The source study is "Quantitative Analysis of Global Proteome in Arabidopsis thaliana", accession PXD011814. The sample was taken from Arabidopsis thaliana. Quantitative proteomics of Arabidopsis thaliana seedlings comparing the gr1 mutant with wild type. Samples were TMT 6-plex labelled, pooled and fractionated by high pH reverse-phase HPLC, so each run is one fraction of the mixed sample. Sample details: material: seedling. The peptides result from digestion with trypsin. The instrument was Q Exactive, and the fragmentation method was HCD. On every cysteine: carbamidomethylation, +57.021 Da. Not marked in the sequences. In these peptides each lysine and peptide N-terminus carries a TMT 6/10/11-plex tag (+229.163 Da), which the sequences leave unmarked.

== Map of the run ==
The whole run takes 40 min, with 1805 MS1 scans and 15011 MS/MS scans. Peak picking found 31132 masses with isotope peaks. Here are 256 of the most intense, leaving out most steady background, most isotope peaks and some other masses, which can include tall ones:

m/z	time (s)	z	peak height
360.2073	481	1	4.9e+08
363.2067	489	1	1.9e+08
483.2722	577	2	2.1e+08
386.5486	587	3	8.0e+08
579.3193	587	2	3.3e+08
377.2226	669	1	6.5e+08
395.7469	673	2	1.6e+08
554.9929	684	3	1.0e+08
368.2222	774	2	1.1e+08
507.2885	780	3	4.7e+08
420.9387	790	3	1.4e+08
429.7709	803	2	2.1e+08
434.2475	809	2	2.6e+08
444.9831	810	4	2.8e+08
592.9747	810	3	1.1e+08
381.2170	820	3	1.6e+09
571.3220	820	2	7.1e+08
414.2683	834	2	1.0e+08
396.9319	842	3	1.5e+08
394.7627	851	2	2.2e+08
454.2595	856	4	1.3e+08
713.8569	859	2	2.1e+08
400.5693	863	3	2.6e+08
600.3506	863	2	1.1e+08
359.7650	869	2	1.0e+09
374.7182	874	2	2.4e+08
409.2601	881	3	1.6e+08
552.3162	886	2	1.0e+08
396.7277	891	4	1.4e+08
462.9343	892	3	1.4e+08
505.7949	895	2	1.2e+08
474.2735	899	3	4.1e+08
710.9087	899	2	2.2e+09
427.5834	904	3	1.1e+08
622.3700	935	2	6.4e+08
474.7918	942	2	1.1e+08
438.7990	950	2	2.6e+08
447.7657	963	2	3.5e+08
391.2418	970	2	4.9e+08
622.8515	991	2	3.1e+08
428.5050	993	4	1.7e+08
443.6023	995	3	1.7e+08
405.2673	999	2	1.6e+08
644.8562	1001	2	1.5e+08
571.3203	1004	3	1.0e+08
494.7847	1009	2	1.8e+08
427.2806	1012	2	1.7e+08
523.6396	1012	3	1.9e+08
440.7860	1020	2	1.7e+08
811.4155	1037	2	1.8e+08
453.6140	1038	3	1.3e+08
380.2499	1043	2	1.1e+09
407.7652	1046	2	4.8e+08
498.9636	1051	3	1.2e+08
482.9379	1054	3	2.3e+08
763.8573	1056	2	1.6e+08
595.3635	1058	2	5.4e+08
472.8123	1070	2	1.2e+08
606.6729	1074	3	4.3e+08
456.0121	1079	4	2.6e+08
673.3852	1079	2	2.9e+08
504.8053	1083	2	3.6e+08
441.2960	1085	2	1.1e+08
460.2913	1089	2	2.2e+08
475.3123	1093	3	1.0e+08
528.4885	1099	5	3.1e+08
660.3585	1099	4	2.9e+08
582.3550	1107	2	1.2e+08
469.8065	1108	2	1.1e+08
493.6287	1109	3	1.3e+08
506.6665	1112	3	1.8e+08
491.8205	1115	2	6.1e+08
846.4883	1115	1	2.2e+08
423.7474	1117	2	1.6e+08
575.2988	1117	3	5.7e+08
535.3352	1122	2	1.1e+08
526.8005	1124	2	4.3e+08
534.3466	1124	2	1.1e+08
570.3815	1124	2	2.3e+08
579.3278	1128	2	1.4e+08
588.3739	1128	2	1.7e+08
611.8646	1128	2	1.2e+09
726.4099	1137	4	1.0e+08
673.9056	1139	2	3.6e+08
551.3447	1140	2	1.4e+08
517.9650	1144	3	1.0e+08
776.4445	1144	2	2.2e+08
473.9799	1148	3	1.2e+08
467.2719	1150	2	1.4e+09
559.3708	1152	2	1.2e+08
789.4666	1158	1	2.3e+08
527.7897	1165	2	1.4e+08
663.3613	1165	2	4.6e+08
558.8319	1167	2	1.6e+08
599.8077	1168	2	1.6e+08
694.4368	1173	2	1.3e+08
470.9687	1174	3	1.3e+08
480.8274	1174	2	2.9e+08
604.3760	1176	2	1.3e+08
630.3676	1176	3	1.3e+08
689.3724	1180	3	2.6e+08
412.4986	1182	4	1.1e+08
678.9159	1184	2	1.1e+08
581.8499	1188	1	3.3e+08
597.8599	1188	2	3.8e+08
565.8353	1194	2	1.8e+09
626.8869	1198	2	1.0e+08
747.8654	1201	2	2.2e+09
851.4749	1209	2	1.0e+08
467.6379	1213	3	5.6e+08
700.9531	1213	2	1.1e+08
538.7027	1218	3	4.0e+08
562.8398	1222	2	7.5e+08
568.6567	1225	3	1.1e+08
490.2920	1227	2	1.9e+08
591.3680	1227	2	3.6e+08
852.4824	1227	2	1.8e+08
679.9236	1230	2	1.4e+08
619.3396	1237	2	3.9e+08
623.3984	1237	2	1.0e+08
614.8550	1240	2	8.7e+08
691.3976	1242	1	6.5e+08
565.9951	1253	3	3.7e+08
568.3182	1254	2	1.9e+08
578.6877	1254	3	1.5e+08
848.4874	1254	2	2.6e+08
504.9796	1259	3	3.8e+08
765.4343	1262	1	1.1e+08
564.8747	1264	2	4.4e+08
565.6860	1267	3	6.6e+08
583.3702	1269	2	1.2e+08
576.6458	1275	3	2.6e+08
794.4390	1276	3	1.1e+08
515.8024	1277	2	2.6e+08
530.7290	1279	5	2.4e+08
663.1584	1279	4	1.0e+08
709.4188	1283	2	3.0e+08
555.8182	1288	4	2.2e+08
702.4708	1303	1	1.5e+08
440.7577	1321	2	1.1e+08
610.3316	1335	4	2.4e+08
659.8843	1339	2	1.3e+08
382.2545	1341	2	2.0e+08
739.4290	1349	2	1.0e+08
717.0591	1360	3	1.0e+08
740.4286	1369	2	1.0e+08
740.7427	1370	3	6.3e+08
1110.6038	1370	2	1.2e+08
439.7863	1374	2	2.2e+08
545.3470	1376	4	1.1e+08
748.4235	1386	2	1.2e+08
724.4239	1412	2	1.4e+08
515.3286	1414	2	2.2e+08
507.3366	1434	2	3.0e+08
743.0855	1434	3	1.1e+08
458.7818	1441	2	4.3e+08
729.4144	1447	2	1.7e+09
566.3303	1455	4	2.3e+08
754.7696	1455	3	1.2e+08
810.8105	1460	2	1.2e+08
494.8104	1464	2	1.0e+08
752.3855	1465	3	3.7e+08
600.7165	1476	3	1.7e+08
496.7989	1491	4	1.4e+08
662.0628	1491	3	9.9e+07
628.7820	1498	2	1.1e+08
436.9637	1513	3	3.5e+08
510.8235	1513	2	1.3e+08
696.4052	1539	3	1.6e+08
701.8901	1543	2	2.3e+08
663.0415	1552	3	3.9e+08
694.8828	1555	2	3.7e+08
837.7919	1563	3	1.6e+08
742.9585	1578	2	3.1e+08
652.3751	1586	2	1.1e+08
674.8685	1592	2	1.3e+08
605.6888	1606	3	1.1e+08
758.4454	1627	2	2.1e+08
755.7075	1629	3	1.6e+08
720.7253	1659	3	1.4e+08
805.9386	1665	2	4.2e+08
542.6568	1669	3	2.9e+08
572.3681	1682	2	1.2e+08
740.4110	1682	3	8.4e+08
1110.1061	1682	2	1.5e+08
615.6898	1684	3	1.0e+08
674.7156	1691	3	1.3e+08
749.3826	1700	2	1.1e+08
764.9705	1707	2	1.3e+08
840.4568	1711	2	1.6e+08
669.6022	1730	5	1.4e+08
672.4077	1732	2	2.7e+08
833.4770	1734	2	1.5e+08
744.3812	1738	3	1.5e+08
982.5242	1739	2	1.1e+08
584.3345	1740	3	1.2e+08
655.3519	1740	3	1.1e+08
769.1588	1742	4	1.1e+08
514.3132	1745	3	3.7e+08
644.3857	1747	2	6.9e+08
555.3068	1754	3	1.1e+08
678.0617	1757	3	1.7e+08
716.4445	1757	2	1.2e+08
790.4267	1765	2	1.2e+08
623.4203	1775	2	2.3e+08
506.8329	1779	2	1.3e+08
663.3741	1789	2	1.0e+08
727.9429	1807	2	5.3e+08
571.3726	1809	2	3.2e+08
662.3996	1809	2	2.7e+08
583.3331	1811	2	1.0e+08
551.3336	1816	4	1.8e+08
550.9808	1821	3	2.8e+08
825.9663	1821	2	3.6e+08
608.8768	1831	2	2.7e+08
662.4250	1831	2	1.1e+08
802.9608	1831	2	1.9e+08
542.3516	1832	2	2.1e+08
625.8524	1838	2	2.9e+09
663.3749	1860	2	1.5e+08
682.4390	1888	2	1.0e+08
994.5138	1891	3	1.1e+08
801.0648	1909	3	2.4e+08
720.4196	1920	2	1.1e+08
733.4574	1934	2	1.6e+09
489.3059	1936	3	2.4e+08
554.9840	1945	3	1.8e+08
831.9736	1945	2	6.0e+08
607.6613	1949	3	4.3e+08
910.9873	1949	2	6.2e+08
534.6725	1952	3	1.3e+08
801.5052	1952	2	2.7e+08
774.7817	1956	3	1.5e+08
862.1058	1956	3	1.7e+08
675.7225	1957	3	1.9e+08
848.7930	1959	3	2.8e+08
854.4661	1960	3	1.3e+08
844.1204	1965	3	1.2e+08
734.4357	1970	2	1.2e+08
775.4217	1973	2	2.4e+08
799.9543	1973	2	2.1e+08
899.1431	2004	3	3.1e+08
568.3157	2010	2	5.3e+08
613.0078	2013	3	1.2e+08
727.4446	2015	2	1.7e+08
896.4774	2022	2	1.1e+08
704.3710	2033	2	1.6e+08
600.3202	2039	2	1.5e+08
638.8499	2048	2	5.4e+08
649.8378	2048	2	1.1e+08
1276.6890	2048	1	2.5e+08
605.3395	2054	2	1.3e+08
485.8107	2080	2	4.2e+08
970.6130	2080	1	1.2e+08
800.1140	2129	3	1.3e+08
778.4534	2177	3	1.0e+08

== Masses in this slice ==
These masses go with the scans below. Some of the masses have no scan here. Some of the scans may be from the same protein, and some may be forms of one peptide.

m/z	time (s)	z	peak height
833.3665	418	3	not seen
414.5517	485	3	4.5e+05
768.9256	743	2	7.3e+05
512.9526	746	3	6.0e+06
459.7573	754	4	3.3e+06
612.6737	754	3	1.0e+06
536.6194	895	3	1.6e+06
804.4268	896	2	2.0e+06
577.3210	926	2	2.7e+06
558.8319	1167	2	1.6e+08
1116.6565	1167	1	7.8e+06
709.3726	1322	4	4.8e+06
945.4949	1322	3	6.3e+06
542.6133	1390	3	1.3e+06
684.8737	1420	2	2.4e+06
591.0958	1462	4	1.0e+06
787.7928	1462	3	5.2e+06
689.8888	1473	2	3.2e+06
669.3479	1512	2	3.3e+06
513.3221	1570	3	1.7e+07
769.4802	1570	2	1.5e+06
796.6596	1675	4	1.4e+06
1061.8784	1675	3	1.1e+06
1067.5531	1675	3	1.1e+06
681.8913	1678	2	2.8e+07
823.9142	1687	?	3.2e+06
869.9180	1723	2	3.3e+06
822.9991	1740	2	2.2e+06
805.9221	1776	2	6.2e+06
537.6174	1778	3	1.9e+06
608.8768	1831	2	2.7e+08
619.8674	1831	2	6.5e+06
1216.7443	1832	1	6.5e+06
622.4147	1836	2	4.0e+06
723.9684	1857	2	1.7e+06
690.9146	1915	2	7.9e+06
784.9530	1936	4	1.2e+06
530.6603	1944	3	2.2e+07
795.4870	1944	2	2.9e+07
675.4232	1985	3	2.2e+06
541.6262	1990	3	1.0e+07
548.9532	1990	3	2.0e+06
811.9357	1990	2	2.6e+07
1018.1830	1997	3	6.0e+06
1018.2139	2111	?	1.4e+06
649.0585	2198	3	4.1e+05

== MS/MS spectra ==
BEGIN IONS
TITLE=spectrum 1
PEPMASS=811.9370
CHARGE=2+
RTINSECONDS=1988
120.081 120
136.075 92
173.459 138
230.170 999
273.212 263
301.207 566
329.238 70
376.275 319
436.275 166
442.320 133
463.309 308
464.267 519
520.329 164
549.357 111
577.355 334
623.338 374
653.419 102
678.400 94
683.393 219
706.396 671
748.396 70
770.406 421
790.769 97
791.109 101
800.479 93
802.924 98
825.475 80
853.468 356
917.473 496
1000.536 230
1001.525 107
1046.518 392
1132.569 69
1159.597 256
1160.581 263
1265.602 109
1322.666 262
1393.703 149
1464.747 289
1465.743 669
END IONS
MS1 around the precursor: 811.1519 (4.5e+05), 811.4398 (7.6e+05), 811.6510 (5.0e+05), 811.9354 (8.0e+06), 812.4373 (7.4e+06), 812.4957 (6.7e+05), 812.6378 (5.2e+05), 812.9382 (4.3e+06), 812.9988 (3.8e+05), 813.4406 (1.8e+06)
Fragment matches:
- 230.170: tag ion
- 706.396: b4
- 301.207: b1
- 464.267: b2
- 917.473: y5
- 770.406: y4
- 1046.518: y6
- 623.338: y3
- 853.468: b5
- 577.355: b3
- 376.275: y1
- 463.309: y2
- 273.212: a1
- 1322.666: y8
- 1159.597: y7
- 1000.536: b6
- 436.275: a2
- 120.081: immonium F
- 549.357: a3
- 802.924: precursor-H2O(2+)
- 678.400: a4
- 136.075: immonium Y
- 825.475: a5
Ranking:
1. AYLEFFCSK, confident

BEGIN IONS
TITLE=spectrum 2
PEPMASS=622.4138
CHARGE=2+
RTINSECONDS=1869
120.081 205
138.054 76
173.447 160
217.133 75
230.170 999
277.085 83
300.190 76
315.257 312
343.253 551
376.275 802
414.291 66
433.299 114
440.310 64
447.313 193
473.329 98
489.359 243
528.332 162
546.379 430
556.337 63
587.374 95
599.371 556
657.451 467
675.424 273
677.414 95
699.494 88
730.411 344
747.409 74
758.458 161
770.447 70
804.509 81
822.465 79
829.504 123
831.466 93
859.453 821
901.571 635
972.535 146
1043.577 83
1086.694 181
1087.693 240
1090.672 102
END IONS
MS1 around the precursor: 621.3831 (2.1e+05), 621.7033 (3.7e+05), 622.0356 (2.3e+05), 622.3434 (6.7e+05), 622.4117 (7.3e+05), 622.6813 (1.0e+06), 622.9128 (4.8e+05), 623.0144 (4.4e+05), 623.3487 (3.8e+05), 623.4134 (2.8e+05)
Fragment matches:
- 230.170: tag ion
- 376.275: y1
- 901.571: y6
- 343.253: b1
- 657.451: y4
- 315.257: a1
- 120.081: immonium F
- 447.313: y2
- 587.374: b3
- 804.509: y5
- 440.310: b2
Ranking:
1. LPFPIAK, probable
2. LPFPLAK, unlikely
Mass alone cannot separate the I and L versions.

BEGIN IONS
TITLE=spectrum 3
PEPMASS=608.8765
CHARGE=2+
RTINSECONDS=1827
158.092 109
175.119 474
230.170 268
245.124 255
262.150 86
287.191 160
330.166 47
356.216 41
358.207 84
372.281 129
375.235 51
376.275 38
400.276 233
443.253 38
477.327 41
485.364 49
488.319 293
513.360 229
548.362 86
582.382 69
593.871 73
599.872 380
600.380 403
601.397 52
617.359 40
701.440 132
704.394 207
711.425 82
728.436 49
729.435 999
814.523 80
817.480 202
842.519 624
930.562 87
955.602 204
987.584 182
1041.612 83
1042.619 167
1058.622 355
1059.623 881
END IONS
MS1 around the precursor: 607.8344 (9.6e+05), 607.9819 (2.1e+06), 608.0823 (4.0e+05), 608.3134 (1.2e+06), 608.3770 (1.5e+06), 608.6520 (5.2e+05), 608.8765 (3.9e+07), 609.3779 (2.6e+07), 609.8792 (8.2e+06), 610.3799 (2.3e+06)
Fragment matches:
- 729.435: b5
- 842.519: b6
- 175.119: y1
- 599.872: precursor-H2O(2+)
- 488.319: y4
- 230.170: tag ion
- 245.124: y2-NH3
- 400.276: b2
- 513.360: b3
- 704.394: y6
- 955.602: b7
- 817.480: y7
- 287.191: b1
- 701.440: a5
- 372.281: a2
- 158.092: y1-NH3
- 930.562: y8
- 262.150: y2
- 358.207: y3-NH3
- 711.425: b5-H2O
- 814.523: a6
- 582.382: b4-H2O
- 375.235: y3
- 485.364: a3
- 330.166: internal-ISE
- 356.216: internal-EII
- 617.359: y5
- 443.253: internal-LISE
Ranking:
1. GLISEIISR, confident

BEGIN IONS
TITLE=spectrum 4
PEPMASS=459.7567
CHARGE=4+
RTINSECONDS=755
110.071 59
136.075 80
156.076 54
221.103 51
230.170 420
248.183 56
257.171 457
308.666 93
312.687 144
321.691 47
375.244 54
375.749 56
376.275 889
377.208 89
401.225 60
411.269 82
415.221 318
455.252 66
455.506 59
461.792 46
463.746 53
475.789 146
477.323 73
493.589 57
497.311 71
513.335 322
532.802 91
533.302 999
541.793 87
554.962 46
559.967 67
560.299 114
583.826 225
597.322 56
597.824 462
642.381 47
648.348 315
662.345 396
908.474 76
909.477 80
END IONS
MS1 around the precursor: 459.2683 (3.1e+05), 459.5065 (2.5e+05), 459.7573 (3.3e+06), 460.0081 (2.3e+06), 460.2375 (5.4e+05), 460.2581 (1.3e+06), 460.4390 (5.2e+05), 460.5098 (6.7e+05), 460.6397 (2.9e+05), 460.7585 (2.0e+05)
Fragment matches:
- 533.302: b5(2+)
- 376.275: y1
- 597.824: b6(2+)
- 257.171: y2(2+)
- 230.170: tag ion
- 662.345: b7(2+)
- 513.335: y2
- 475.789: b4(2+)
- 312.687: y3-H2O(2+)
- 377.208: y4-H2O(2+)
- 411.269: b3(2+)
- 136.075: immonium Y
- 455.252: precursor-H2O(4+)
- 455.506: precursor-NH3(4+)
- 110.071: immonium H
- 375.749: b2(2+)
- 642.381: y3
- 321.691: y3(2+)
Ranking:
1. YKAEDEEHK, confident

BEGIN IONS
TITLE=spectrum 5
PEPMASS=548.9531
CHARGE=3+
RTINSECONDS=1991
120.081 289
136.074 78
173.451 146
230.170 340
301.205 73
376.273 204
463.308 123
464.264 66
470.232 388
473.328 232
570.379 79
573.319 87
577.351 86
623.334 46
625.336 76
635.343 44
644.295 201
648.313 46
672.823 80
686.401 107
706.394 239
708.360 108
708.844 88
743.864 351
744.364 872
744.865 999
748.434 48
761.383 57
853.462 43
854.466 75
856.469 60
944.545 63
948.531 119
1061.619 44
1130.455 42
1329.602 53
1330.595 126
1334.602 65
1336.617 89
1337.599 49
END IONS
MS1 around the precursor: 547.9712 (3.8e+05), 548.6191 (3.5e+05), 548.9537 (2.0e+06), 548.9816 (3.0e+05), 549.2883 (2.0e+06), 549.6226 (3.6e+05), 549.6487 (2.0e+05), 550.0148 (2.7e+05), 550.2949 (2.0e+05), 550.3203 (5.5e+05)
Fragment matches: -
Ranking: unidentified

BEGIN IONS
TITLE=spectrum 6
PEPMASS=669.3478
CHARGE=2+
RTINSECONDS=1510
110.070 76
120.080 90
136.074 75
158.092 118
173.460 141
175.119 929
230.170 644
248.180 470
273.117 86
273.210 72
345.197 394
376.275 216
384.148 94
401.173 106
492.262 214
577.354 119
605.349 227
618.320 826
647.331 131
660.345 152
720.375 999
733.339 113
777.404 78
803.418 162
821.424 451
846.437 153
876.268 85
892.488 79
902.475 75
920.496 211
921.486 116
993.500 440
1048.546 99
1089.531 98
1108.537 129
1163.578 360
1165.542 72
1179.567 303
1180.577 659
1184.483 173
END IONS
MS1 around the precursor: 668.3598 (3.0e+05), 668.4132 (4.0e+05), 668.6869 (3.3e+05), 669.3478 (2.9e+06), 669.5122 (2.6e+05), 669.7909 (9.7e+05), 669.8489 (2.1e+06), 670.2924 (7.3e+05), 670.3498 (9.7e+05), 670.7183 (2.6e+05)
Fragment matches:
- 720.375: b4
- 175.119: y1
- 618.320: y5
- 230.170: tag ion
- 821.424: b5
- 993.500: y8
- 345.197: b1
- 1163.578: b8
- 605.349: b3
- 492.262: b2
- 920.496: b6
- 803.418: b5-H2O
- 846.437: y7
- 660.345: precursor-H2O(2+)
- 577.354: a3
- 158.092: y1-NH3
- 733.339: y6
- 401.173: y3-NH3
- 1048.546: b7
- 120.080: immonium F
- 273.117: y2-NH3
- 902.475: b6-H2O
Ranking:
1. DFLDTVQDR, confident

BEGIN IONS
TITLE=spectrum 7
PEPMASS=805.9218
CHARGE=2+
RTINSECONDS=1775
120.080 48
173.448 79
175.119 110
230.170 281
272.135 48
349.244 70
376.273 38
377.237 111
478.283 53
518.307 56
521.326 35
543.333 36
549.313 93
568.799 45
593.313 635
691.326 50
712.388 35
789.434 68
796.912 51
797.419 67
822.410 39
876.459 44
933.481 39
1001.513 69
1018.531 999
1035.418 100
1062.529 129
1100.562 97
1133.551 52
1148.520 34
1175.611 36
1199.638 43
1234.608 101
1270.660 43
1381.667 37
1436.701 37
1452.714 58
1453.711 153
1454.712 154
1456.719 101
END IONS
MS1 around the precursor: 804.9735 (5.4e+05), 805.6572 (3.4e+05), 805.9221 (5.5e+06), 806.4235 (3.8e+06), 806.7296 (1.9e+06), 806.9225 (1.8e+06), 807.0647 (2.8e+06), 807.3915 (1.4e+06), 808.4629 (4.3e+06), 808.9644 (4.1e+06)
Fragment matches:
- 1018.531: y9
- 593.313: b3
- 230.170: tag ion
- 1062.529: b8
- 377.237: b1
- 175.119: y1
- 1234.608: y11
- 549.313: y4
- 349.244: a1
- 1001.513: y9-NH3
- 789.434: b5
- 797.419: precursor-H2O(2+)+i
- 478.283: b2
- 1133.551: y10
- 796.912: precursor-H2O(2+)
- 272.135: y2-NH3
- 120.080: immonium F
- 876.459: b6
- 822.410: y7
- 933.481: b7
- 1436.701: b11
- 1175.611: b9
Ranking:
1. FTDPVSGELFNR, confident

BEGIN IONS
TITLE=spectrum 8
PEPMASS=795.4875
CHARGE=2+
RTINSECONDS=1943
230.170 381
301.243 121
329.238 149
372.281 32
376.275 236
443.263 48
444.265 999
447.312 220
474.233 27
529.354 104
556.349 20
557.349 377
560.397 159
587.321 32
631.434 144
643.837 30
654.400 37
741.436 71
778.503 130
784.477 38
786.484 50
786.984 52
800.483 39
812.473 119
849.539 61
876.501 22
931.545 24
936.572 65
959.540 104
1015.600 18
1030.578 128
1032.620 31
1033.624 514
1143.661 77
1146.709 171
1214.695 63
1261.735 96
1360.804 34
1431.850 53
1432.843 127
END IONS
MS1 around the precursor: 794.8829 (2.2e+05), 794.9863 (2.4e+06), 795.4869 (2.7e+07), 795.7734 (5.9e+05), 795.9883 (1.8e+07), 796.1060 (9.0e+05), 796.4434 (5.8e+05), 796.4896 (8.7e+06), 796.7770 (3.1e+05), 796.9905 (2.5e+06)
Fragment matches:
- 444.265: b2
- 1033.624: y8
- 230.170: tag ion
- 557.349: b3
- 376.275: y1
- 447.312: y2
- 1146.709: y9
- 560.397: y3
- 329.238: b1
- 631.434: y4
- 778.503: y5
- 1030.578: b8
- 301.243: a1
- 812.473: b6
- 959.540: b7
- 529.354: a3
- 1261.735: y10
- 1143.661: b9
- 741.436: b5
- 936.572: y7
- 1214.695: b10
- 849.539: y6
- 786.984: precursor-H2O(2+)+i
- 786.484: precursor-H2O(2+)
- 784.477: a6
- 654.400: b4
- 587.321: internal-PSAFAL
- 474.233: internal-PSAFA
- 931.545: a7
Ranking:
1. VDLPSAFALAK, confident

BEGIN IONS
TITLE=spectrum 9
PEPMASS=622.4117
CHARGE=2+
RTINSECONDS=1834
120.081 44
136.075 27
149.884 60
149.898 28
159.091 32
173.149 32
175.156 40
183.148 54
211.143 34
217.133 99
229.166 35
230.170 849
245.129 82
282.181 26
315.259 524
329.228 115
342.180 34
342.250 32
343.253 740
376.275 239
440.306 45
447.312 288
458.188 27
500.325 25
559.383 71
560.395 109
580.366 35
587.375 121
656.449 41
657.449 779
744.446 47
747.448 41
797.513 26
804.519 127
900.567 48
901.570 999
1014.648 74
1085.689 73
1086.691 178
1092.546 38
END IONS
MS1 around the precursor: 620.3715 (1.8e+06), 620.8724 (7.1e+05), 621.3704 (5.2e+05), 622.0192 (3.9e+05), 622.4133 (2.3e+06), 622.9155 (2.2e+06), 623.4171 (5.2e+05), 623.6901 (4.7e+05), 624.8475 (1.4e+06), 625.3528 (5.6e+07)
The same precursor as scan 2. Shared peaks include that scan's b1, b2, b3, y1, y2, y4, y5 and y6.
Fragment matches:
- 901.570: y6
- 230.170: tag ion
- 657.449: y4
- 343.253: b1
- 315.259: a1
- 447.312: y2
- 376.275: y1
- 804.519: y5
- 587.375: b3
- 329.228: y4(2+)
- 560.395: y3
- 217.133: internal-PF-CO
- 245.129: internal-PF
- 559.383: a3
- 183.148: internal-PI-CO
- 440.306: b2
- 120.081: immonium F
- 342.180: internal-PFP
- 211.143: internal-PI
- 797.513: b5
- 282.181: internal-PIA
Ranking:
1. LPFPIAK, probable
2. LPFPLAK, unlikely
Mass alone cannot separate the I and L versions.

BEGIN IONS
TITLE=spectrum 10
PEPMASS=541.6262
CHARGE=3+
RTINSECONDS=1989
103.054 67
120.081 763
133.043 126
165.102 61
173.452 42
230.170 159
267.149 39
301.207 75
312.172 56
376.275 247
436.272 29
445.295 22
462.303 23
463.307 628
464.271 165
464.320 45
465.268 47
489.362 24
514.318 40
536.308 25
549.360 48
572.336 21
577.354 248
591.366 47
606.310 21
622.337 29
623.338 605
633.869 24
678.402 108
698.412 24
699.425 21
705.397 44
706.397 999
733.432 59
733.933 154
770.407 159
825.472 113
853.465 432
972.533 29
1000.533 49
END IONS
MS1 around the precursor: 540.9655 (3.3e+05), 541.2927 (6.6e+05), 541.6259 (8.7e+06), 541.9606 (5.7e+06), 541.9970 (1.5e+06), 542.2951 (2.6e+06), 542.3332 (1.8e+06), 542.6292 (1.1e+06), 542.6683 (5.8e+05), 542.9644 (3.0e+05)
The same neutral mass as scan 1, at another charge and at about the same time. Recurring here: that scan's b3, b4, b5, b6, y1, y2, y3 and y4.
Fragment matches:
- 706.397: b4
- 120.081: immonium F
- 463.307: y2
- 623.338: y3
- 853.465: b5
- 577.354: b3
- 376.275: y1
- 464.271: b2
- 770.407: y4
- 230.170: tag ion
- 133.043: immonium C(cam)
- 825.472: a5
- 678.402: a4
- 301.207: b1
- 312.172: y3(2+)
- 1000.533: b6
- 549.360: a3
- 436.272: a2
- 972.533: a6
- 445.295: y2-H2O
- 606.310: y3-NH3
Ranking:
1. AYLEFFCSK, confident

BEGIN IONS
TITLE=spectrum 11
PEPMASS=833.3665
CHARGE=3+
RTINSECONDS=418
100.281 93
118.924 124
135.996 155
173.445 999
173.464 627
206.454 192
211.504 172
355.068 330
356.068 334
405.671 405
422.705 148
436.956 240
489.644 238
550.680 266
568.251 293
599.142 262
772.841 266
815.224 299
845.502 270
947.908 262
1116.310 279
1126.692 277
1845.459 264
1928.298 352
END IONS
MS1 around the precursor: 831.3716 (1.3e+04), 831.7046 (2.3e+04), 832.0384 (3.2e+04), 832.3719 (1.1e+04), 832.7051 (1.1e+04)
Fragment matches: -
Ranking: no peptide assigned

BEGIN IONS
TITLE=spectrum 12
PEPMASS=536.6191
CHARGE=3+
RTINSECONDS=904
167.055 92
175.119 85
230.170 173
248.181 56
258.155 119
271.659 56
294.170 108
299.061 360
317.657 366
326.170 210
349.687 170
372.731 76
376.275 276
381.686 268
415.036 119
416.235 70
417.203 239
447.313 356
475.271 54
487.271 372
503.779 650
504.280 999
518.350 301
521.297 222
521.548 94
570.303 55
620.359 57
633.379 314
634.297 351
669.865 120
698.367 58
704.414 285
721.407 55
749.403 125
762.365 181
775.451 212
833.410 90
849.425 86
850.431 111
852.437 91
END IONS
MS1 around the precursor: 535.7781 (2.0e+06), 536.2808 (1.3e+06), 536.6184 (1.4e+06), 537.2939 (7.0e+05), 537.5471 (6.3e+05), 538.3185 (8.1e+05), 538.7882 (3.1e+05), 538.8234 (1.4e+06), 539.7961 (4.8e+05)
Fragment matches:
- 487.271: b3
- 447.313: y2
- 633.379: y4
- 518.350: y3
- 704.414: y5
- 376.275: y1
- 775.451: y6
- 762.365: b5
- 230.170: tag ion
- 833.410: b6
- 416.235: b2
- 698.367: b5-CH4SO
Ranking:
1. GEAM[+15.9949]QAAADAAK, confident

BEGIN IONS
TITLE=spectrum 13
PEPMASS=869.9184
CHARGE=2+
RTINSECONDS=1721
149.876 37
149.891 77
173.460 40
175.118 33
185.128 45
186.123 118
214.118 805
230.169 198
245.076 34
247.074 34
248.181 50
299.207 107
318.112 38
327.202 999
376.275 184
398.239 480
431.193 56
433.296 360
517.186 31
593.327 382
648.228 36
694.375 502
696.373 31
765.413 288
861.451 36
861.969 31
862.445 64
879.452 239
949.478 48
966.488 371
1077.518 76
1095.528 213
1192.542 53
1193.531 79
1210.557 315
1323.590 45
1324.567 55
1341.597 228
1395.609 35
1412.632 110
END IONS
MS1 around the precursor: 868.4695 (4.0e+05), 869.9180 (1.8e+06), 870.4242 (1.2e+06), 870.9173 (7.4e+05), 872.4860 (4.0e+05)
Fragment matches: -
Ranking: not identified

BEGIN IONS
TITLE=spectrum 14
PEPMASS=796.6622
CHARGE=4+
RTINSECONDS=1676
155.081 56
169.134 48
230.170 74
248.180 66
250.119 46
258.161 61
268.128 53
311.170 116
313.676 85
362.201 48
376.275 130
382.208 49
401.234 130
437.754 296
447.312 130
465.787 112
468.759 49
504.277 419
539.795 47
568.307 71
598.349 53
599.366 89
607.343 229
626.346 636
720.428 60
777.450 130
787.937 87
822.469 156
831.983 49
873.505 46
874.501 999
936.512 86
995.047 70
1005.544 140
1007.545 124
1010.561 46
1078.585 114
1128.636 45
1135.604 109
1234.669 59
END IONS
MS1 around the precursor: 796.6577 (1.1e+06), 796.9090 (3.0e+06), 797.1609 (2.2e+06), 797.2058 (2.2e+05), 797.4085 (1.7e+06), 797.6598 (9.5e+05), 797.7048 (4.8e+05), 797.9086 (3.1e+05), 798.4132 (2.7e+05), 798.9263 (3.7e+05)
Fragment matches:
- 874.501: y6
- 626.346: b4
- 437.754: y6(2+)
- 607.343: y3
- 822.469: b6
- 1005.544: y7
- 777.450: y5
- 447.312: y2
- 401.234: b2
- 376.275: y1
- 1007.545: b8
- 311.170: internal-PVN
- 1078.585: b9
- 1135.604: b10
- 936.512: b7
- 230.170: tag ion
- 720.428: y4
- 1234.669: b11
- 155.081: internal-PG
- 598.349: a4
- 382.208: internal-PVNA
Ranking:
1. GNPQPVNAAGVESGSDAPTSLMPGLCAK, confident

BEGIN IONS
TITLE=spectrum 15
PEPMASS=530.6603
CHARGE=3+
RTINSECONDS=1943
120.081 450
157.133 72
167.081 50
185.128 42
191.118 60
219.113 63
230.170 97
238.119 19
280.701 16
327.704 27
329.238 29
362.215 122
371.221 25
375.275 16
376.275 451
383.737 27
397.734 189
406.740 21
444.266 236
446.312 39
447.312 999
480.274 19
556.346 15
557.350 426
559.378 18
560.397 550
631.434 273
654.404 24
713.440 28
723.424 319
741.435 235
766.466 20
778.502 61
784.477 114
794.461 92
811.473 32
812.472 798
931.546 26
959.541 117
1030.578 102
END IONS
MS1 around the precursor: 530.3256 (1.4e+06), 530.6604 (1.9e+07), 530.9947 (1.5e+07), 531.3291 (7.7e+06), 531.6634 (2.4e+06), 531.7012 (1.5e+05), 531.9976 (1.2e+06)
The same neutral mass as scan 8, at another charge and at about the same time. Shared peaks include scan 8's b6, b7, b8, y1, y2, y3, y4 and y5.
Fragment matches:
- 447.312: y2
- 812.472: b6
- 560.397: y3
- 376.275: y1
- 120.081: immonium F
- 557.350: b3
- 723.424: b5-H2O
- 631.434: y4
- 444.266: b2
- 741.435: b5
- 959.541: b7
- 784.477: a6
- 1030.578: b8
- 230.170: tag ion
- 794.461: b6-H2O
- 157.133: internal-AL-CO
- 219.113: internal-AF
- 778.502: y5
- 191.118: internal-AF-CO
- 185.128: internal-AL
- 329.238: b1
- 713.440: a5
- 931.546: a7
- 654.404: b4
- 280.701: y3(2+)
Ranking:
1. VDLPSAFALAK, confident

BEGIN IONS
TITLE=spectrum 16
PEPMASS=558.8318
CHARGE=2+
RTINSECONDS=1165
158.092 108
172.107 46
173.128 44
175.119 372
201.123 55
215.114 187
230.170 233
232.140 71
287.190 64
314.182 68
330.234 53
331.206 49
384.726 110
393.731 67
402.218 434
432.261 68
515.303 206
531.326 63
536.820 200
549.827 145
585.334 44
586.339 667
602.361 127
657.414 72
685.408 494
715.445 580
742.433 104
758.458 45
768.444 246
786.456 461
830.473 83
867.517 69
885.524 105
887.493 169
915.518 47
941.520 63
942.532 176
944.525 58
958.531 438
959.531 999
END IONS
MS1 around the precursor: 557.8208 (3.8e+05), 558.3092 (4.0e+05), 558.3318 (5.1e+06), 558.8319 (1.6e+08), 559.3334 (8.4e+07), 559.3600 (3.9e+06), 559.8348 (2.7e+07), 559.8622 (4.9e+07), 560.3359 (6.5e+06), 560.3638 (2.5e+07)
Fragment matches:
- 586.339: b4
- 715.445: y7
- 685.408: b5
- 786.456: b6
- 402.218: b2
- 175.119: y1
- 768.444: b6-H2O
- 230.170: tag ion
- 515.303: b3
- 215.114: y2-NH3
- 549.827: precursor-H2O(2+)
- 602.361: y6
- 158.092: y1-NH3
- 885.524: b7
- 830.473: y8
- 657.414: a5
- 232.140: y2
- 867.517: b7-H2O
- 432.261: y4
- 314.182: y3-NH3
- 287.190: b1
- 531.326: y5
- 201.123: internal-VT
- 331.206: y3
- 758.458: a6
- 585.334: y6-NH3
- 173.128: internal-VT-CO
Ranking:
1. GDLAVTVGR, confident

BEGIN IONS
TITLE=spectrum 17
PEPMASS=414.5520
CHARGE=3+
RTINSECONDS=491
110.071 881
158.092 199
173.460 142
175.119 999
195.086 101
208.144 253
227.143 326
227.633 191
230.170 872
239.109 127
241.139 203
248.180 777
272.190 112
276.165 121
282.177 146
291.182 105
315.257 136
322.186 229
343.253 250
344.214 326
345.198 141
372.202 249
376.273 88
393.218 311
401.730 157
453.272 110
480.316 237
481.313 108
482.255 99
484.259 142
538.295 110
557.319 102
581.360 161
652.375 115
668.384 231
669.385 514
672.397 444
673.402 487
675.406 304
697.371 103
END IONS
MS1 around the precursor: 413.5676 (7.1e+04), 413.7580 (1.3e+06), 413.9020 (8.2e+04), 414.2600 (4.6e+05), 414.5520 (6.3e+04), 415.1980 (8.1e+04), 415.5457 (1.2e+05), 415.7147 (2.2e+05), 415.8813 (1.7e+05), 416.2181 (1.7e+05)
Fragment matches: -
Ranking: none found

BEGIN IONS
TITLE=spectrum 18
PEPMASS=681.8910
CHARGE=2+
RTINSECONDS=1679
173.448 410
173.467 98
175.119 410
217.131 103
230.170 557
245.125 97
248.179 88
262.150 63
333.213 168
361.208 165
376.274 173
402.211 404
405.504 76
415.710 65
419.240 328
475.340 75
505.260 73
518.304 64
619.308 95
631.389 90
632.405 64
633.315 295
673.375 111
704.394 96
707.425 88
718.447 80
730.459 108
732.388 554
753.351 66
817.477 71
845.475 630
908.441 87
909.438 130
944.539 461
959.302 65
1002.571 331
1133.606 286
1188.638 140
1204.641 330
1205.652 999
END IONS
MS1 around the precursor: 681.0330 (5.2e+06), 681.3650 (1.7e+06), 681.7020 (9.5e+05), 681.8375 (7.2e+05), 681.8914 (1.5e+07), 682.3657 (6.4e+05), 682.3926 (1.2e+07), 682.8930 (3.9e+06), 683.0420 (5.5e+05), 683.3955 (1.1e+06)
Fragment matches:
- 845.475: b6
- 230.170: tag ion
- 732.388: b5
- 944.539: b7
- 175.119: y1
- 402.211: y3-NH3
- 1002.571: y9
- 419.240: y3
- 633.315: b4
- 333.213: a1
- 361.208: b1
- 673.375: precursor-NH3(2+)
- 730.459: y6
- 217.131: internal-PF-CO
- 245.125: internal-PF
- 704.394: a5
- 631.389: y5
- 505.260: b3
- 817.477: a6
- 518.304: y4
Ranking:
1. MGSQVLVPFR, confident

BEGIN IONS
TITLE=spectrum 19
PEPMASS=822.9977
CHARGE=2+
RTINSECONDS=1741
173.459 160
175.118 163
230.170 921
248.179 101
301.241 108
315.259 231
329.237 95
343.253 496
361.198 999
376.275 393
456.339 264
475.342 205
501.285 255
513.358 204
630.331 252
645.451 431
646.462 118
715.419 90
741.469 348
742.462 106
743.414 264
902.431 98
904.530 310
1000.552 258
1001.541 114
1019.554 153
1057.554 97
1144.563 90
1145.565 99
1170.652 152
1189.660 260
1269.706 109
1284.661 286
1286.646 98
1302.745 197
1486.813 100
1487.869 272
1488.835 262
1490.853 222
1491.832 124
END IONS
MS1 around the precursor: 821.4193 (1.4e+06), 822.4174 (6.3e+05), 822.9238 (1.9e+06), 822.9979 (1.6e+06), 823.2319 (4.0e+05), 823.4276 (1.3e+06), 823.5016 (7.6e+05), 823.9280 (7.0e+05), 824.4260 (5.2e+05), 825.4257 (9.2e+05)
Fragment matches:
- 230.170: tag ion
- 343.253: b1
- 645.451: y4
- 376.275: y1
- 741.469: b5
- 904.530: y7
- 456.339: b2
- 1189.660: y10
- 1000.552: b8
- 315.259: a1
- 475.342: y2
- 513.358: b3
- 1302.745: y11
- 1019.554: y8
- 1170.652: b10
- 1001.541: y8-H2O
- 742.462: y5-H2O
Ranking:
1. LIGIDGSDGIVK, confident
Looks chimeric with: VGDELPESIDWR, 2+, precursor 822.92. Ions: y1 175.118, y2 361.198, b3 501.285, b4 630.331, b5 743.414, y7 902.431, y9 1144.563

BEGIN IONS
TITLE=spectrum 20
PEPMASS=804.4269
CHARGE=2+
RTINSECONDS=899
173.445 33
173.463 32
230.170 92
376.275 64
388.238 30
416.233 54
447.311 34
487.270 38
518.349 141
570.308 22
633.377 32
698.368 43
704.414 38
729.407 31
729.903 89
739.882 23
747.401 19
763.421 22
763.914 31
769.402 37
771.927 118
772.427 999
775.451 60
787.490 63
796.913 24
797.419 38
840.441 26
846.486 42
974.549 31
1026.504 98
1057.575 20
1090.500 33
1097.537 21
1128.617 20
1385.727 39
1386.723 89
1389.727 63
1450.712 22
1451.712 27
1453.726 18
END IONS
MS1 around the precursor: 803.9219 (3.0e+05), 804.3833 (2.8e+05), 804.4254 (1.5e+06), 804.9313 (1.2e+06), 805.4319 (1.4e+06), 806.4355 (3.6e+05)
The same neutral mass as scan 12, at another charge and at about the same time. Shared peaks include that scan's b2, b3, y1, y2, y3, y4, y5 and y6.
Fragment matches:
- 772.427: precursor-CH4SO(2+)
- 518.349: y3
- 1026.504: b9-CH4SO
- 230.170: tag ion
- 376.275: y1
- 775.451: y6
- 416.233: b2
- 698.368: b5-CH4SO
- 846.486: y7
- 704.414: y5
- 487.270: b3
- 769.402: b6-CH4SO
- 447.311: y2
- 1090.500: b9
- 633.377: y4
- 974.549: y8
- 388.238: a2
- 840.441: b7-CH4SO
- 570.308: b4-CH4SO
- 1097.537: b10-CH4SO
- 1057.575: y9-CH4SO
- 1128.617: y10-CH4SO
Ranking:
1. GEAM[+15.9949]QAAADAAK, confident

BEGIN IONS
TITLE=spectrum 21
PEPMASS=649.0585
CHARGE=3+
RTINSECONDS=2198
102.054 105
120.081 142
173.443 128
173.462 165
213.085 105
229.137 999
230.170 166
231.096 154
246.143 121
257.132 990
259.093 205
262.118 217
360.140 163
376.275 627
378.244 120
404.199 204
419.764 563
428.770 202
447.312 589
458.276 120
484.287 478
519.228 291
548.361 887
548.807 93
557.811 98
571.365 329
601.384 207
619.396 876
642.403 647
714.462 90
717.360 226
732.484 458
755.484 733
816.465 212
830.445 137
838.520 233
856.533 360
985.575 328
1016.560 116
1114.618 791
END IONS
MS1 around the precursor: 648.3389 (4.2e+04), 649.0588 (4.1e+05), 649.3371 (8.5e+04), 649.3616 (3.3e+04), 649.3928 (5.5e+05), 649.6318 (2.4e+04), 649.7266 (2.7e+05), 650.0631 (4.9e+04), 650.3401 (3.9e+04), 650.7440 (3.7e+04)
Fragment matches:
- 548.361: y3
- 619.396: y4
- 1114.618: b8
- 755.484: b5
- 642.403: b4
- 376.275: y1
- 447.312: y2
- 732.484: y5
- 856.533: b6
- 571.365: b3
- 985.575: b7
- 838.520: b6-H2O
- 601.384: y4-H2O
- 259.093: internal-EE
- 230.170: tag ion
- 360.140: internal-TEE
- 231.096: internal-TE
- 458.276: b2
- 102.054: immonium E
- 213.085: internal-TE-H2O
Ranking:
1. EVIALTEEVLATAK, confident

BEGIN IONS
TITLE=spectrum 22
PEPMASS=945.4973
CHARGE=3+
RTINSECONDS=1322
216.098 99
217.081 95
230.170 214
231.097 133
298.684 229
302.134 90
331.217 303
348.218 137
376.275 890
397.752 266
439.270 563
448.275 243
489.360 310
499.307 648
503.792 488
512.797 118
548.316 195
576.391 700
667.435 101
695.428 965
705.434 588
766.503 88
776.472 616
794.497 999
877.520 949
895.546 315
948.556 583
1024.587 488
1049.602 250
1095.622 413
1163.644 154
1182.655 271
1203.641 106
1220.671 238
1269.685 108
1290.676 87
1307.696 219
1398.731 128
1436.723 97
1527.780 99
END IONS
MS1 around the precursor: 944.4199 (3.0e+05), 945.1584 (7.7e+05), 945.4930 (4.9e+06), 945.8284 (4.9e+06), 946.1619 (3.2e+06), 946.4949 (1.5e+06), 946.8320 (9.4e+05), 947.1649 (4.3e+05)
Fragment matches:
- 794.497: b6
- 695.428: b5
- 877.520: y6
- 376.275: y1
- 576.391: y3
- 499.307: b3
- 776.472: y5
- 705.434: y4
- 948.556: y7
- 1024.587: b8
- 1095.622: b9
- 895.546: b7
- 489.360: y2
- 331.217: b1
- 1182.655: b10
- 1049.602: y8
- 1220.671: y10
- 1307.696: y11
- 230.170: tag ion
- 1163.644: y9
- 231.097: internal-TE
- 1398.731: b12
- 1269.685: b11
- 1203.641: y10-NH3
- 667.435: a5
- 1527.780: b13
- 216.098: internal-NT
- 217.081: internal-SE
- 302.134: internal-TEA
- 766.503: a6
- 1290.676: y11-NH3
Ranking:
1. TPAPVVTEASSEESGNTATAESIK, confident

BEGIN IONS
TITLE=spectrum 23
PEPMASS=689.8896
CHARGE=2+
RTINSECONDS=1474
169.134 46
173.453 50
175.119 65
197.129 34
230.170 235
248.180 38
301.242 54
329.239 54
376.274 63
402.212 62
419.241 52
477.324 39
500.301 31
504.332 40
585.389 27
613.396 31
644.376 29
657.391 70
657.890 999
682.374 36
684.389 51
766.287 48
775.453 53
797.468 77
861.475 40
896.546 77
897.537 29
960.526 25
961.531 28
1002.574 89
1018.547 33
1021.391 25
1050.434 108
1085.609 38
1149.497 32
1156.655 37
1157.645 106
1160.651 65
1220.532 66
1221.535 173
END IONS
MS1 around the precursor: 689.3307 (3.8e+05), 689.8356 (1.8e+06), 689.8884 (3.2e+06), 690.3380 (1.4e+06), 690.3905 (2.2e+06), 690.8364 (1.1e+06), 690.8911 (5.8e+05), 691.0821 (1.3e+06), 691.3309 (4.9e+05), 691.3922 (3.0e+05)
Relative to scan 18, this peptide measures about 16.00 Da heavier. Recurring here: that scan's y1, y3 and y9. Shifted by that mass: that scan's b6 to 861.475, b7 to 960.526.
Fragment matches:
- 657.890: precursor-CH4SO(2+)
- 230.170: tag ion
- 1002.574: y9
- 797.468: b6-CH4SO
- 896.546: b7-CH4SO
- 175.119: y1
- 402.212: y3-NH3
- 419.241: y3
- 684.389: b5-CH4SO
- 861.475: b6
- 500.301: y4-H2O
- 961.531: b7+i
- 960.526: b7
Ranking:
1. M[+15.9949]GSQVLVPFR, probable

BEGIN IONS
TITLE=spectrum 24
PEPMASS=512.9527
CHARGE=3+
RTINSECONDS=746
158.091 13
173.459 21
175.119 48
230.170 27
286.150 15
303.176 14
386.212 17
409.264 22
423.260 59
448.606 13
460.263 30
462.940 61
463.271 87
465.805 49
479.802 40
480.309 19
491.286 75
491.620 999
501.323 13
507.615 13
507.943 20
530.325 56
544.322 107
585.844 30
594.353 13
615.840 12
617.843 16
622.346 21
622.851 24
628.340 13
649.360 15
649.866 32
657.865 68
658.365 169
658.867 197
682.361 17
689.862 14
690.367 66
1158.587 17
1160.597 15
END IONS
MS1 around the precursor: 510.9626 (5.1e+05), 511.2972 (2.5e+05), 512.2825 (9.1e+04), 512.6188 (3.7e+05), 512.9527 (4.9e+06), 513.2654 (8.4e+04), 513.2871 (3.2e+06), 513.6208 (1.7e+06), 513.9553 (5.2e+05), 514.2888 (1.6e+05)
Fragment matches:
- 491.620: precursor-CH4SO(3+)
- 544.322: b5(2+)
- 423.260: b3(2+)
- 175.119: y1
- 479.802: b4(2+)
- 230.170: tag ion
- 386.212: y3-CH4SO
- 617.843: b6(2+)
- 286.150: y2-NH3
- 303.176: y2
- 158.091: y1-NH3
- 628.340: y5-CH4SO
Ranking:
1. EKEIEM[+15.9949]QR, probable

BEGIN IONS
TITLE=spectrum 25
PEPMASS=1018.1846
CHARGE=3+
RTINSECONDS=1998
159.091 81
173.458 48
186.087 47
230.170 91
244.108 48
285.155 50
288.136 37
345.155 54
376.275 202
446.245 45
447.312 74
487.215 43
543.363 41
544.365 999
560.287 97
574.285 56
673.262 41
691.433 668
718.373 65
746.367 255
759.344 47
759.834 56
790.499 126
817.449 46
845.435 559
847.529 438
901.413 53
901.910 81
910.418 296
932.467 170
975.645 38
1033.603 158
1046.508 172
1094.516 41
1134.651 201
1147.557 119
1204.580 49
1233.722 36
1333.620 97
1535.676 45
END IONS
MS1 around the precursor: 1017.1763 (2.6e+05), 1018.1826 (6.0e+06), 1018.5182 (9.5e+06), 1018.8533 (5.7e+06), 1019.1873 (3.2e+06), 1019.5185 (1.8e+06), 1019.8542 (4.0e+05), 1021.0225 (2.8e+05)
Fragment matches:
- 544.365: y3
- 691.433: y4
- 845.435: b5
- 847.529: y6
- 746.367: b4
- 376.275: y1
- 1134.651: y8
- 1046.508: b7
- 932.467: b6
- 1033.603: y7
- 790.499: y5
- 1147.557: b8
- 1333.620: b10
- 560.287: b3
- 230.170: tag ion
- 159.091: immonium W
- 447.312: y2
- 718.373: a4
- 345.155: internal-TWG
- 285.155: internal-VNA
- 1204.580: b9
- 244.108: internal-WG
- 186.087: internal-NA
- 446.245: b2
- 1535.676: b12
- 288.136: internal-TW
- 1233.722: y9
Ranking:
1. SENWVSNTGESDVNAVTWGVFPAK, confident

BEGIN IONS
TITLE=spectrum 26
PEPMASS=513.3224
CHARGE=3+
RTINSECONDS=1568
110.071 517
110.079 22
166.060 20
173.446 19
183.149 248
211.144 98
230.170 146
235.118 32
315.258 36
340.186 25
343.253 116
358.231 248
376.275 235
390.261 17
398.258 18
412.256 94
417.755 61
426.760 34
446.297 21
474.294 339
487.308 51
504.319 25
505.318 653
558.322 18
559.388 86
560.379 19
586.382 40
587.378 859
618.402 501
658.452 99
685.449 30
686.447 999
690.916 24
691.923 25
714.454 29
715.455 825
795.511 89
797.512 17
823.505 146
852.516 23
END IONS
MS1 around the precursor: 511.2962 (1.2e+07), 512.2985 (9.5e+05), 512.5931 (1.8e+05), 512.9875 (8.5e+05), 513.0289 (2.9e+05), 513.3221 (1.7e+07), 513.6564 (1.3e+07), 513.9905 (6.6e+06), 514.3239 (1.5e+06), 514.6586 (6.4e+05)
Fragment matches:
- 686.447: b4
- 587.378: b3
- 715.455: y4
- 505.318: y2
- 110.071: immonium H
- 618.402: y3
- 474.294: b2
- 183.149: internal-PL-CO
- 358.231: y4(2+)
- 376.275: y1
- 823.505: b5
- 230.170: tag ion
- 343.253: b1
- 658.452: a4
- 211.144: internal-PL
- 412.256: b5(2+)
- 795.511: a5
- 559.388: a3
- 417.755: y5-H2O(2+)
- 487.308: y2-H2O
- 315.258: a1
- 426.760: y5(2+)
- 235.118: internal-HP
- 340.186: internal-PLE
- 852.516: y5
- 446.297: a2
Ranking:
1. LMLVHPLEK, confident

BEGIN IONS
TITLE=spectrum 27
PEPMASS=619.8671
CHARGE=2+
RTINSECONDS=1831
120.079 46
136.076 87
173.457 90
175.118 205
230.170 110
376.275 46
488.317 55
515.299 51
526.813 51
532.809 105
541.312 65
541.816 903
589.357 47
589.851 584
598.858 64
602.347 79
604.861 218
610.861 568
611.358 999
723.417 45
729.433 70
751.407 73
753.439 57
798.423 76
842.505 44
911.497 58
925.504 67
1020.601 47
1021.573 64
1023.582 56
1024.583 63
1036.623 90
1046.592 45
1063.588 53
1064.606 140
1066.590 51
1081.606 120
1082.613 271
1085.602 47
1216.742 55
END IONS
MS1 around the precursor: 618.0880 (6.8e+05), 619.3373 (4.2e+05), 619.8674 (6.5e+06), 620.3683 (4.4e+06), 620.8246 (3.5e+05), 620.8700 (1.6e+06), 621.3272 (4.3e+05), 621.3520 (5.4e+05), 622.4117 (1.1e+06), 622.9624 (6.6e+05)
Fragment matches: -
Ranking: not identified

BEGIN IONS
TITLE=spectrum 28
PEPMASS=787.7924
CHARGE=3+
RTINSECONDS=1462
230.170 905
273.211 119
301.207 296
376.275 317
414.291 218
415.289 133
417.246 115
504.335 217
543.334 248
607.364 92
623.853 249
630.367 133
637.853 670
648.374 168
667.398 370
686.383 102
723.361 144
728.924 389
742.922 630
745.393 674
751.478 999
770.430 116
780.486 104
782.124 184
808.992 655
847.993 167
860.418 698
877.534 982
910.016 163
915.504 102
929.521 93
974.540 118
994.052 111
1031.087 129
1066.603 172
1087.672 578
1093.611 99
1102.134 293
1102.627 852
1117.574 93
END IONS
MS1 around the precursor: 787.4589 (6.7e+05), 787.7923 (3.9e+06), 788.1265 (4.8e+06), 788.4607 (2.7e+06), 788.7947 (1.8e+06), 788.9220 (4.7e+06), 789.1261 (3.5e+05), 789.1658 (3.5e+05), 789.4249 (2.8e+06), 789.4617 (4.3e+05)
Fragment matches:
- 751.478: y9(2+)
- 877.534: y5
- 230.170: tag ion
- 860.418: b6
- 745.393: b5
- 637.853: b8(2+)
- 808.992: y10(2+)
- 742.922: b10(2+)
- 1087.672: y7
- 667.398: y3
- 376.275: y1
- 301.207: b1
- 543.334: b3
- 414.291: b2
- 504.335: y2
- 782.124: precursor-NH3(3+)
- 847.993: b12(2+)
- 910.016: y12(2+)
- 415.289: internal-GK
- 630.367: b4
- 1031.087: y14(2+)
- 273.211: a1
- 974.540: y13(2+)
- 780.486: y4
- 686.383: b9(2+)
- 929.521: b13(2+)
Ranking:
1. AIESN[+0.9840]DGKPLPLYQK, confident

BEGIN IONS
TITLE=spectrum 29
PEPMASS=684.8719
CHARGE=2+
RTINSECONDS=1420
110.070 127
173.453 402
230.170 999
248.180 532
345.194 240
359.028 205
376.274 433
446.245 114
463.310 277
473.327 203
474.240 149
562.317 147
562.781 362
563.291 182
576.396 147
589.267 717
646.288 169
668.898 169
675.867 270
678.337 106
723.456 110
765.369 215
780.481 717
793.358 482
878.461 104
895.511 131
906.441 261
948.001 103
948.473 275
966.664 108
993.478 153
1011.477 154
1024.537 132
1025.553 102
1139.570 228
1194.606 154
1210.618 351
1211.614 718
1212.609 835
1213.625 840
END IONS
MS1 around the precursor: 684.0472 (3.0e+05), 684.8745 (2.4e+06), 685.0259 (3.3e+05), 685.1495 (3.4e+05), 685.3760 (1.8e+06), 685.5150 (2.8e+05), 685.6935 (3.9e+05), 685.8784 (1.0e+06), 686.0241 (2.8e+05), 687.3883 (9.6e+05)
Fragment matches:
- 230.170: tag ion
- 589.267: b3
- 780.481: y5
- 793.358: b5
- 376.274: y1
- 463.310: y2
- 675.867: precursor-H2O(2+)
- 906.441: b6
- 345.194: b1
- 646.288: b4
- 993.478: b7
- 474.240: b2
- 576.396: y3
- 1024.537: y7
- 895.511: y6
- 446.245: a2
- 723.456: y4
Ranking:
1. DEDGFLSK, confident

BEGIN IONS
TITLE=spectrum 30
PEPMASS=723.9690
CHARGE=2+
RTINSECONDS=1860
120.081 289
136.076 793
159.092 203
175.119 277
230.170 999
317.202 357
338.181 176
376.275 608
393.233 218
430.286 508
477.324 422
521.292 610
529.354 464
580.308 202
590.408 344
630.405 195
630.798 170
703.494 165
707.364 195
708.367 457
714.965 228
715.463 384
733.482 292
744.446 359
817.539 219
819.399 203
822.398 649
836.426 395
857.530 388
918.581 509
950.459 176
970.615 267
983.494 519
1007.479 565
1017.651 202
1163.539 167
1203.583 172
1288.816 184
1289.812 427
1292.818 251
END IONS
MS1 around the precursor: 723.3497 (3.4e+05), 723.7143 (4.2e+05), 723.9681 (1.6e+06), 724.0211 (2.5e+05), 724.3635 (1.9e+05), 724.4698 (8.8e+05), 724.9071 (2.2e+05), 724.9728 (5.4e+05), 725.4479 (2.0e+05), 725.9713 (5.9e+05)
Fragment matches:
- 230.170: tag ion
- 376.275: y1
- 918.581: y6
- 430.286: b2
- 529.354: b3
- 477.324: y2
- 857.530: b6
- 715.463: precursor-NH3(2+)
- 744.446: b5
- 317.202: b1
- 590.408: y3
- 970.615: b7
- 714.965: precursor-H2O(2+)
- 817.539: y5
- 1017.651: y7
- 630.405: b4
- 703.494: y4
Ranking:
1. SLVTNLLTK, confident

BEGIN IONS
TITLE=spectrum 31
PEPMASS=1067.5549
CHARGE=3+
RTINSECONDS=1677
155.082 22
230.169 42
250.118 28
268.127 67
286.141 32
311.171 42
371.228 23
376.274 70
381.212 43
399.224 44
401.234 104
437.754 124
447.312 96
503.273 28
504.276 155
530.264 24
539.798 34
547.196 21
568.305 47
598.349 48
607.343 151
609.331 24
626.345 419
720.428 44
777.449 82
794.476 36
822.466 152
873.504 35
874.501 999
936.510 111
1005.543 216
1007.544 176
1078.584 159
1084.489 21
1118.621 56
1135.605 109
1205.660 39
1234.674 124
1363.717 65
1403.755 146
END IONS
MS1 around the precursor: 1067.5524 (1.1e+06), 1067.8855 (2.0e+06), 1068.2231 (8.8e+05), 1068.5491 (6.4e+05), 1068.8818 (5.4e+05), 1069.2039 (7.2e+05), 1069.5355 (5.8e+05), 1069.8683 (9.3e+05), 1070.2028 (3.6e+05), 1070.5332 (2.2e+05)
Fragment matches:
- 874.501: y6
- 626.345: b4
- 1005.543: y7
- 1007.544: b8
- 1078.584: b9
- 822.466: b6
- 607.343: y3
- 437.754: y6(2+)
- 1234.674: b11
- 936.510: b7
- 1135.605: b10
- 401.234: b2
- 447.312: y2
- 777.449: y5
- 376.274: y1
- 268.127: internal-GVE-H2O
- 1363.717: b12
- 1118.621: y8
- 598.349: a4
- 720.428: y4
- 311.171: internal-PVN
- 230.169: tag ion
- 1205.660: y9
- 794.476: a6
- 286.141: internal-GVE
- 503.273: y7(2+)
- 155.082: internal-PG
Ranking:
1. GNPQPVNAAGVESGSDAP[+15.9949]TSLMPGLCAK isolated at M+1, probable

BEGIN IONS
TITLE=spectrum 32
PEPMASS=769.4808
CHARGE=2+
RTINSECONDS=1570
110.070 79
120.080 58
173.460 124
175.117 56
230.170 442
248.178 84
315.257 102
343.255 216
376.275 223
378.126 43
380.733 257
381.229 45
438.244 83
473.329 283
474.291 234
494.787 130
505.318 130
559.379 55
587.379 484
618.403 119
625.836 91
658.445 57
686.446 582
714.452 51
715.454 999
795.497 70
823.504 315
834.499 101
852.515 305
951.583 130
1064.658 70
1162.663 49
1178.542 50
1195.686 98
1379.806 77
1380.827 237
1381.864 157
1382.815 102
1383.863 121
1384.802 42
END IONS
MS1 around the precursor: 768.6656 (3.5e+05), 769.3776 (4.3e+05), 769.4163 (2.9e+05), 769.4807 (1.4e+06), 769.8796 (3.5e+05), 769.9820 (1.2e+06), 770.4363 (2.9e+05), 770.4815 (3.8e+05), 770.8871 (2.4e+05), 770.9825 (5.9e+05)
The same neutral mass as scan 26, in a different charge state and at about the same time. The peaks in common include that scan's b3, b4, b5, y1, y2, y3, y4 and y5.
Fragment matches:
- 715.454: y4
- 686.446: b4
- 587.379: b3
- 230.170: tag ion
- 823.504: b5
- 852.515: y5
- 474.291: b2
- 376.275: y1
- 343.255: b1
- 951.583: y6
- 505.318: y2
- 618.403: y3
- 315.257: a1
- 834.499: y5-H2O
- 110.070: immonium H
- 1064.658: y7
- 559.379: a3
Ranking:
1. LMLVHPLEK, confident

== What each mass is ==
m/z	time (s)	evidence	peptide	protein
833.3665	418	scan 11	unlabelled	-
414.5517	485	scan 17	unlabelled	-
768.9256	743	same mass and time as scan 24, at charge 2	EKEIEM[+15.9949]QR	PETs
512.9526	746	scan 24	EKEIEM[+15.9949]QR	PETs
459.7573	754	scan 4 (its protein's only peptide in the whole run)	YKAEDEEHK	HSP70-4 (rests on one peptide)
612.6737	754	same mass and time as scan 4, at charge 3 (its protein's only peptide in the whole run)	YKAEDEEHK	HSP70-4 (rests on one peptide)
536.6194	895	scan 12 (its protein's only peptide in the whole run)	GEAM[+15.9949]QAAADAAK	hypothetical protein (A0A5S9X2M9) (rests on one peptide)
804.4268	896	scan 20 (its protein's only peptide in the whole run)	GEAM[+15.9949]QAAADAAK	hypothetical protein (A0A5S9X2M9) (rests on one peptide)
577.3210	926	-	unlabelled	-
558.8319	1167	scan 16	GDLAVTVGR	NDPK3
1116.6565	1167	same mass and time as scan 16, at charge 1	GDLAVTVGR	NDPK3
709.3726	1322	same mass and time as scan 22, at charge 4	TPAPVVTEASSEESGNTATAESIK	PETs
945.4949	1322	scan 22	TPAPVVTEASSEESGNTATAESIK	PETs
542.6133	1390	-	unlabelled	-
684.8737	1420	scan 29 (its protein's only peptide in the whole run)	DEDGFLSK	PXG3 (rests on one peptide)
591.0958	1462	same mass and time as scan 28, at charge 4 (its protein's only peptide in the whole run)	AIESN[+0.9840]DGKPLPLYQK	DTC (rests on one peptide)
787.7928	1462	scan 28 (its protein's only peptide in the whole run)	AIESN[+0.9840]DGKPLPLYQK	DTC (rests on one peptide)
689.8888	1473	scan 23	M[+15.9949]GSQVLVPFR	At2g20360
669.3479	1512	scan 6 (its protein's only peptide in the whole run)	DFLDTVQDR	UGT72B2 (rests on one peptide)
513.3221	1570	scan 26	LMLVHPLEK	Expressed protein (O80503)
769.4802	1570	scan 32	LMLVHPLEK	Expressed protein (O80503)
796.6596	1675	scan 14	GNPQPVNAAGVESGSDAPTSLMPGLCAK	Expressed protein (O80503)
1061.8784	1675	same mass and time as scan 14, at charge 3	GNPQPVNAAGVESGSDAPTSLMPGLCAK	Expressed protein (O80503)
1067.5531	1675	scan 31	GNPQPVNAAGVESGSDAP[+15.9949]TSLMPGLCAK isolated at M+1	Expressed protein (O80503)
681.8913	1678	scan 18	MGSQVLVPFR	At2g20360
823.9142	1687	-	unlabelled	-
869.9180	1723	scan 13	unlabelled	-
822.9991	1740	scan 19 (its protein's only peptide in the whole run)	LIGIDGSDGIVK	At4g08350 (rests on one peptide)
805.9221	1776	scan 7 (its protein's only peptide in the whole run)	FTDPVSGELFNR	Alkaline-phosphatase-like family protein (Q9SU82) (rests on one peptide)
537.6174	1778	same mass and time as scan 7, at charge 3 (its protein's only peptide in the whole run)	FTDPVSGELFNR	Alkaline-phosphatase-like family protein (Q9SU82) (rests on one peptide)
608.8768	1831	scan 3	GLISEIISR	NDPK3
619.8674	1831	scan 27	unlabelled	-
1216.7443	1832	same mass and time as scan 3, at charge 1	GLISEIISR	NDPK3
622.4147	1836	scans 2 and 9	LPFPIAK	At2g20360 (or a close relative)
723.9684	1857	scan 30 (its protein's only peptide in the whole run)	SLVTNLLTK	At5g15980 (rests on one peptide)
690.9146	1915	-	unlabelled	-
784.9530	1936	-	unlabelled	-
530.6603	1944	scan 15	VDLPSAFALAK	Expressed protein (O80503)
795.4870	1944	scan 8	VDLPSAFALAK	Expressed protein (O80503)
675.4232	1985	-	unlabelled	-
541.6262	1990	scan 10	AYLEFFCSK	MTHFR1 (or a close relative)
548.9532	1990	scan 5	unlabelled	-
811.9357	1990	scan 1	AYLEFFCSK	MTHFR1 (or a close relative)
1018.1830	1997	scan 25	SENWVSNTGESDVNAVTWGVFPAK	MTHFR1
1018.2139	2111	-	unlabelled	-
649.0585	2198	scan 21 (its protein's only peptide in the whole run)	EVIALTEEVLATAK	Uncharacterized protein At2g02570 (O64719) (rests on one peptide)

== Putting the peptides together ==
- Scans 1, 10 and 25: 2 peptides of Methylenetetrahydrofolate reductase (NADH) 1 (MTHFR1, Q9SE60). These scans cover residues 468-476 and 500-523 of its 592 residues. 1 of the peptides could also come from a close relative.
- Scans 2, 9, 18 and 23: 2 peptides of NADH dehydrogenase [ubiquinone] 1 alpha subcomplex subunit 9, mitochondrial (At2g20360, Q9SK66). These scans cover residues 91-100 and 310-316 of its 402 residues. 1 of the peptides could also come from a close relative.
- Scans 3 and 16: 2 peptides of Nucleoside diphosphate kinase III, chloroplastic/mitochondrial (NDPK3, O49203). These scans cover residues 103-111 and 190-198 of its 238 residues.
- Scans 8, 14, 15, 26, 31 and 32: 3 peptides of Expressed protein (At2g44640, O80503). These scans cover residues 169-177, 228-255 and 356-366 of its 451 residues.
- Scans 22 and 24: 2 peptides of Polyprotein of EF-Ts, chloroplastic (PETs, Q9SZD6). These scans cover residues 494-517 and 876-883 of its 953 residues.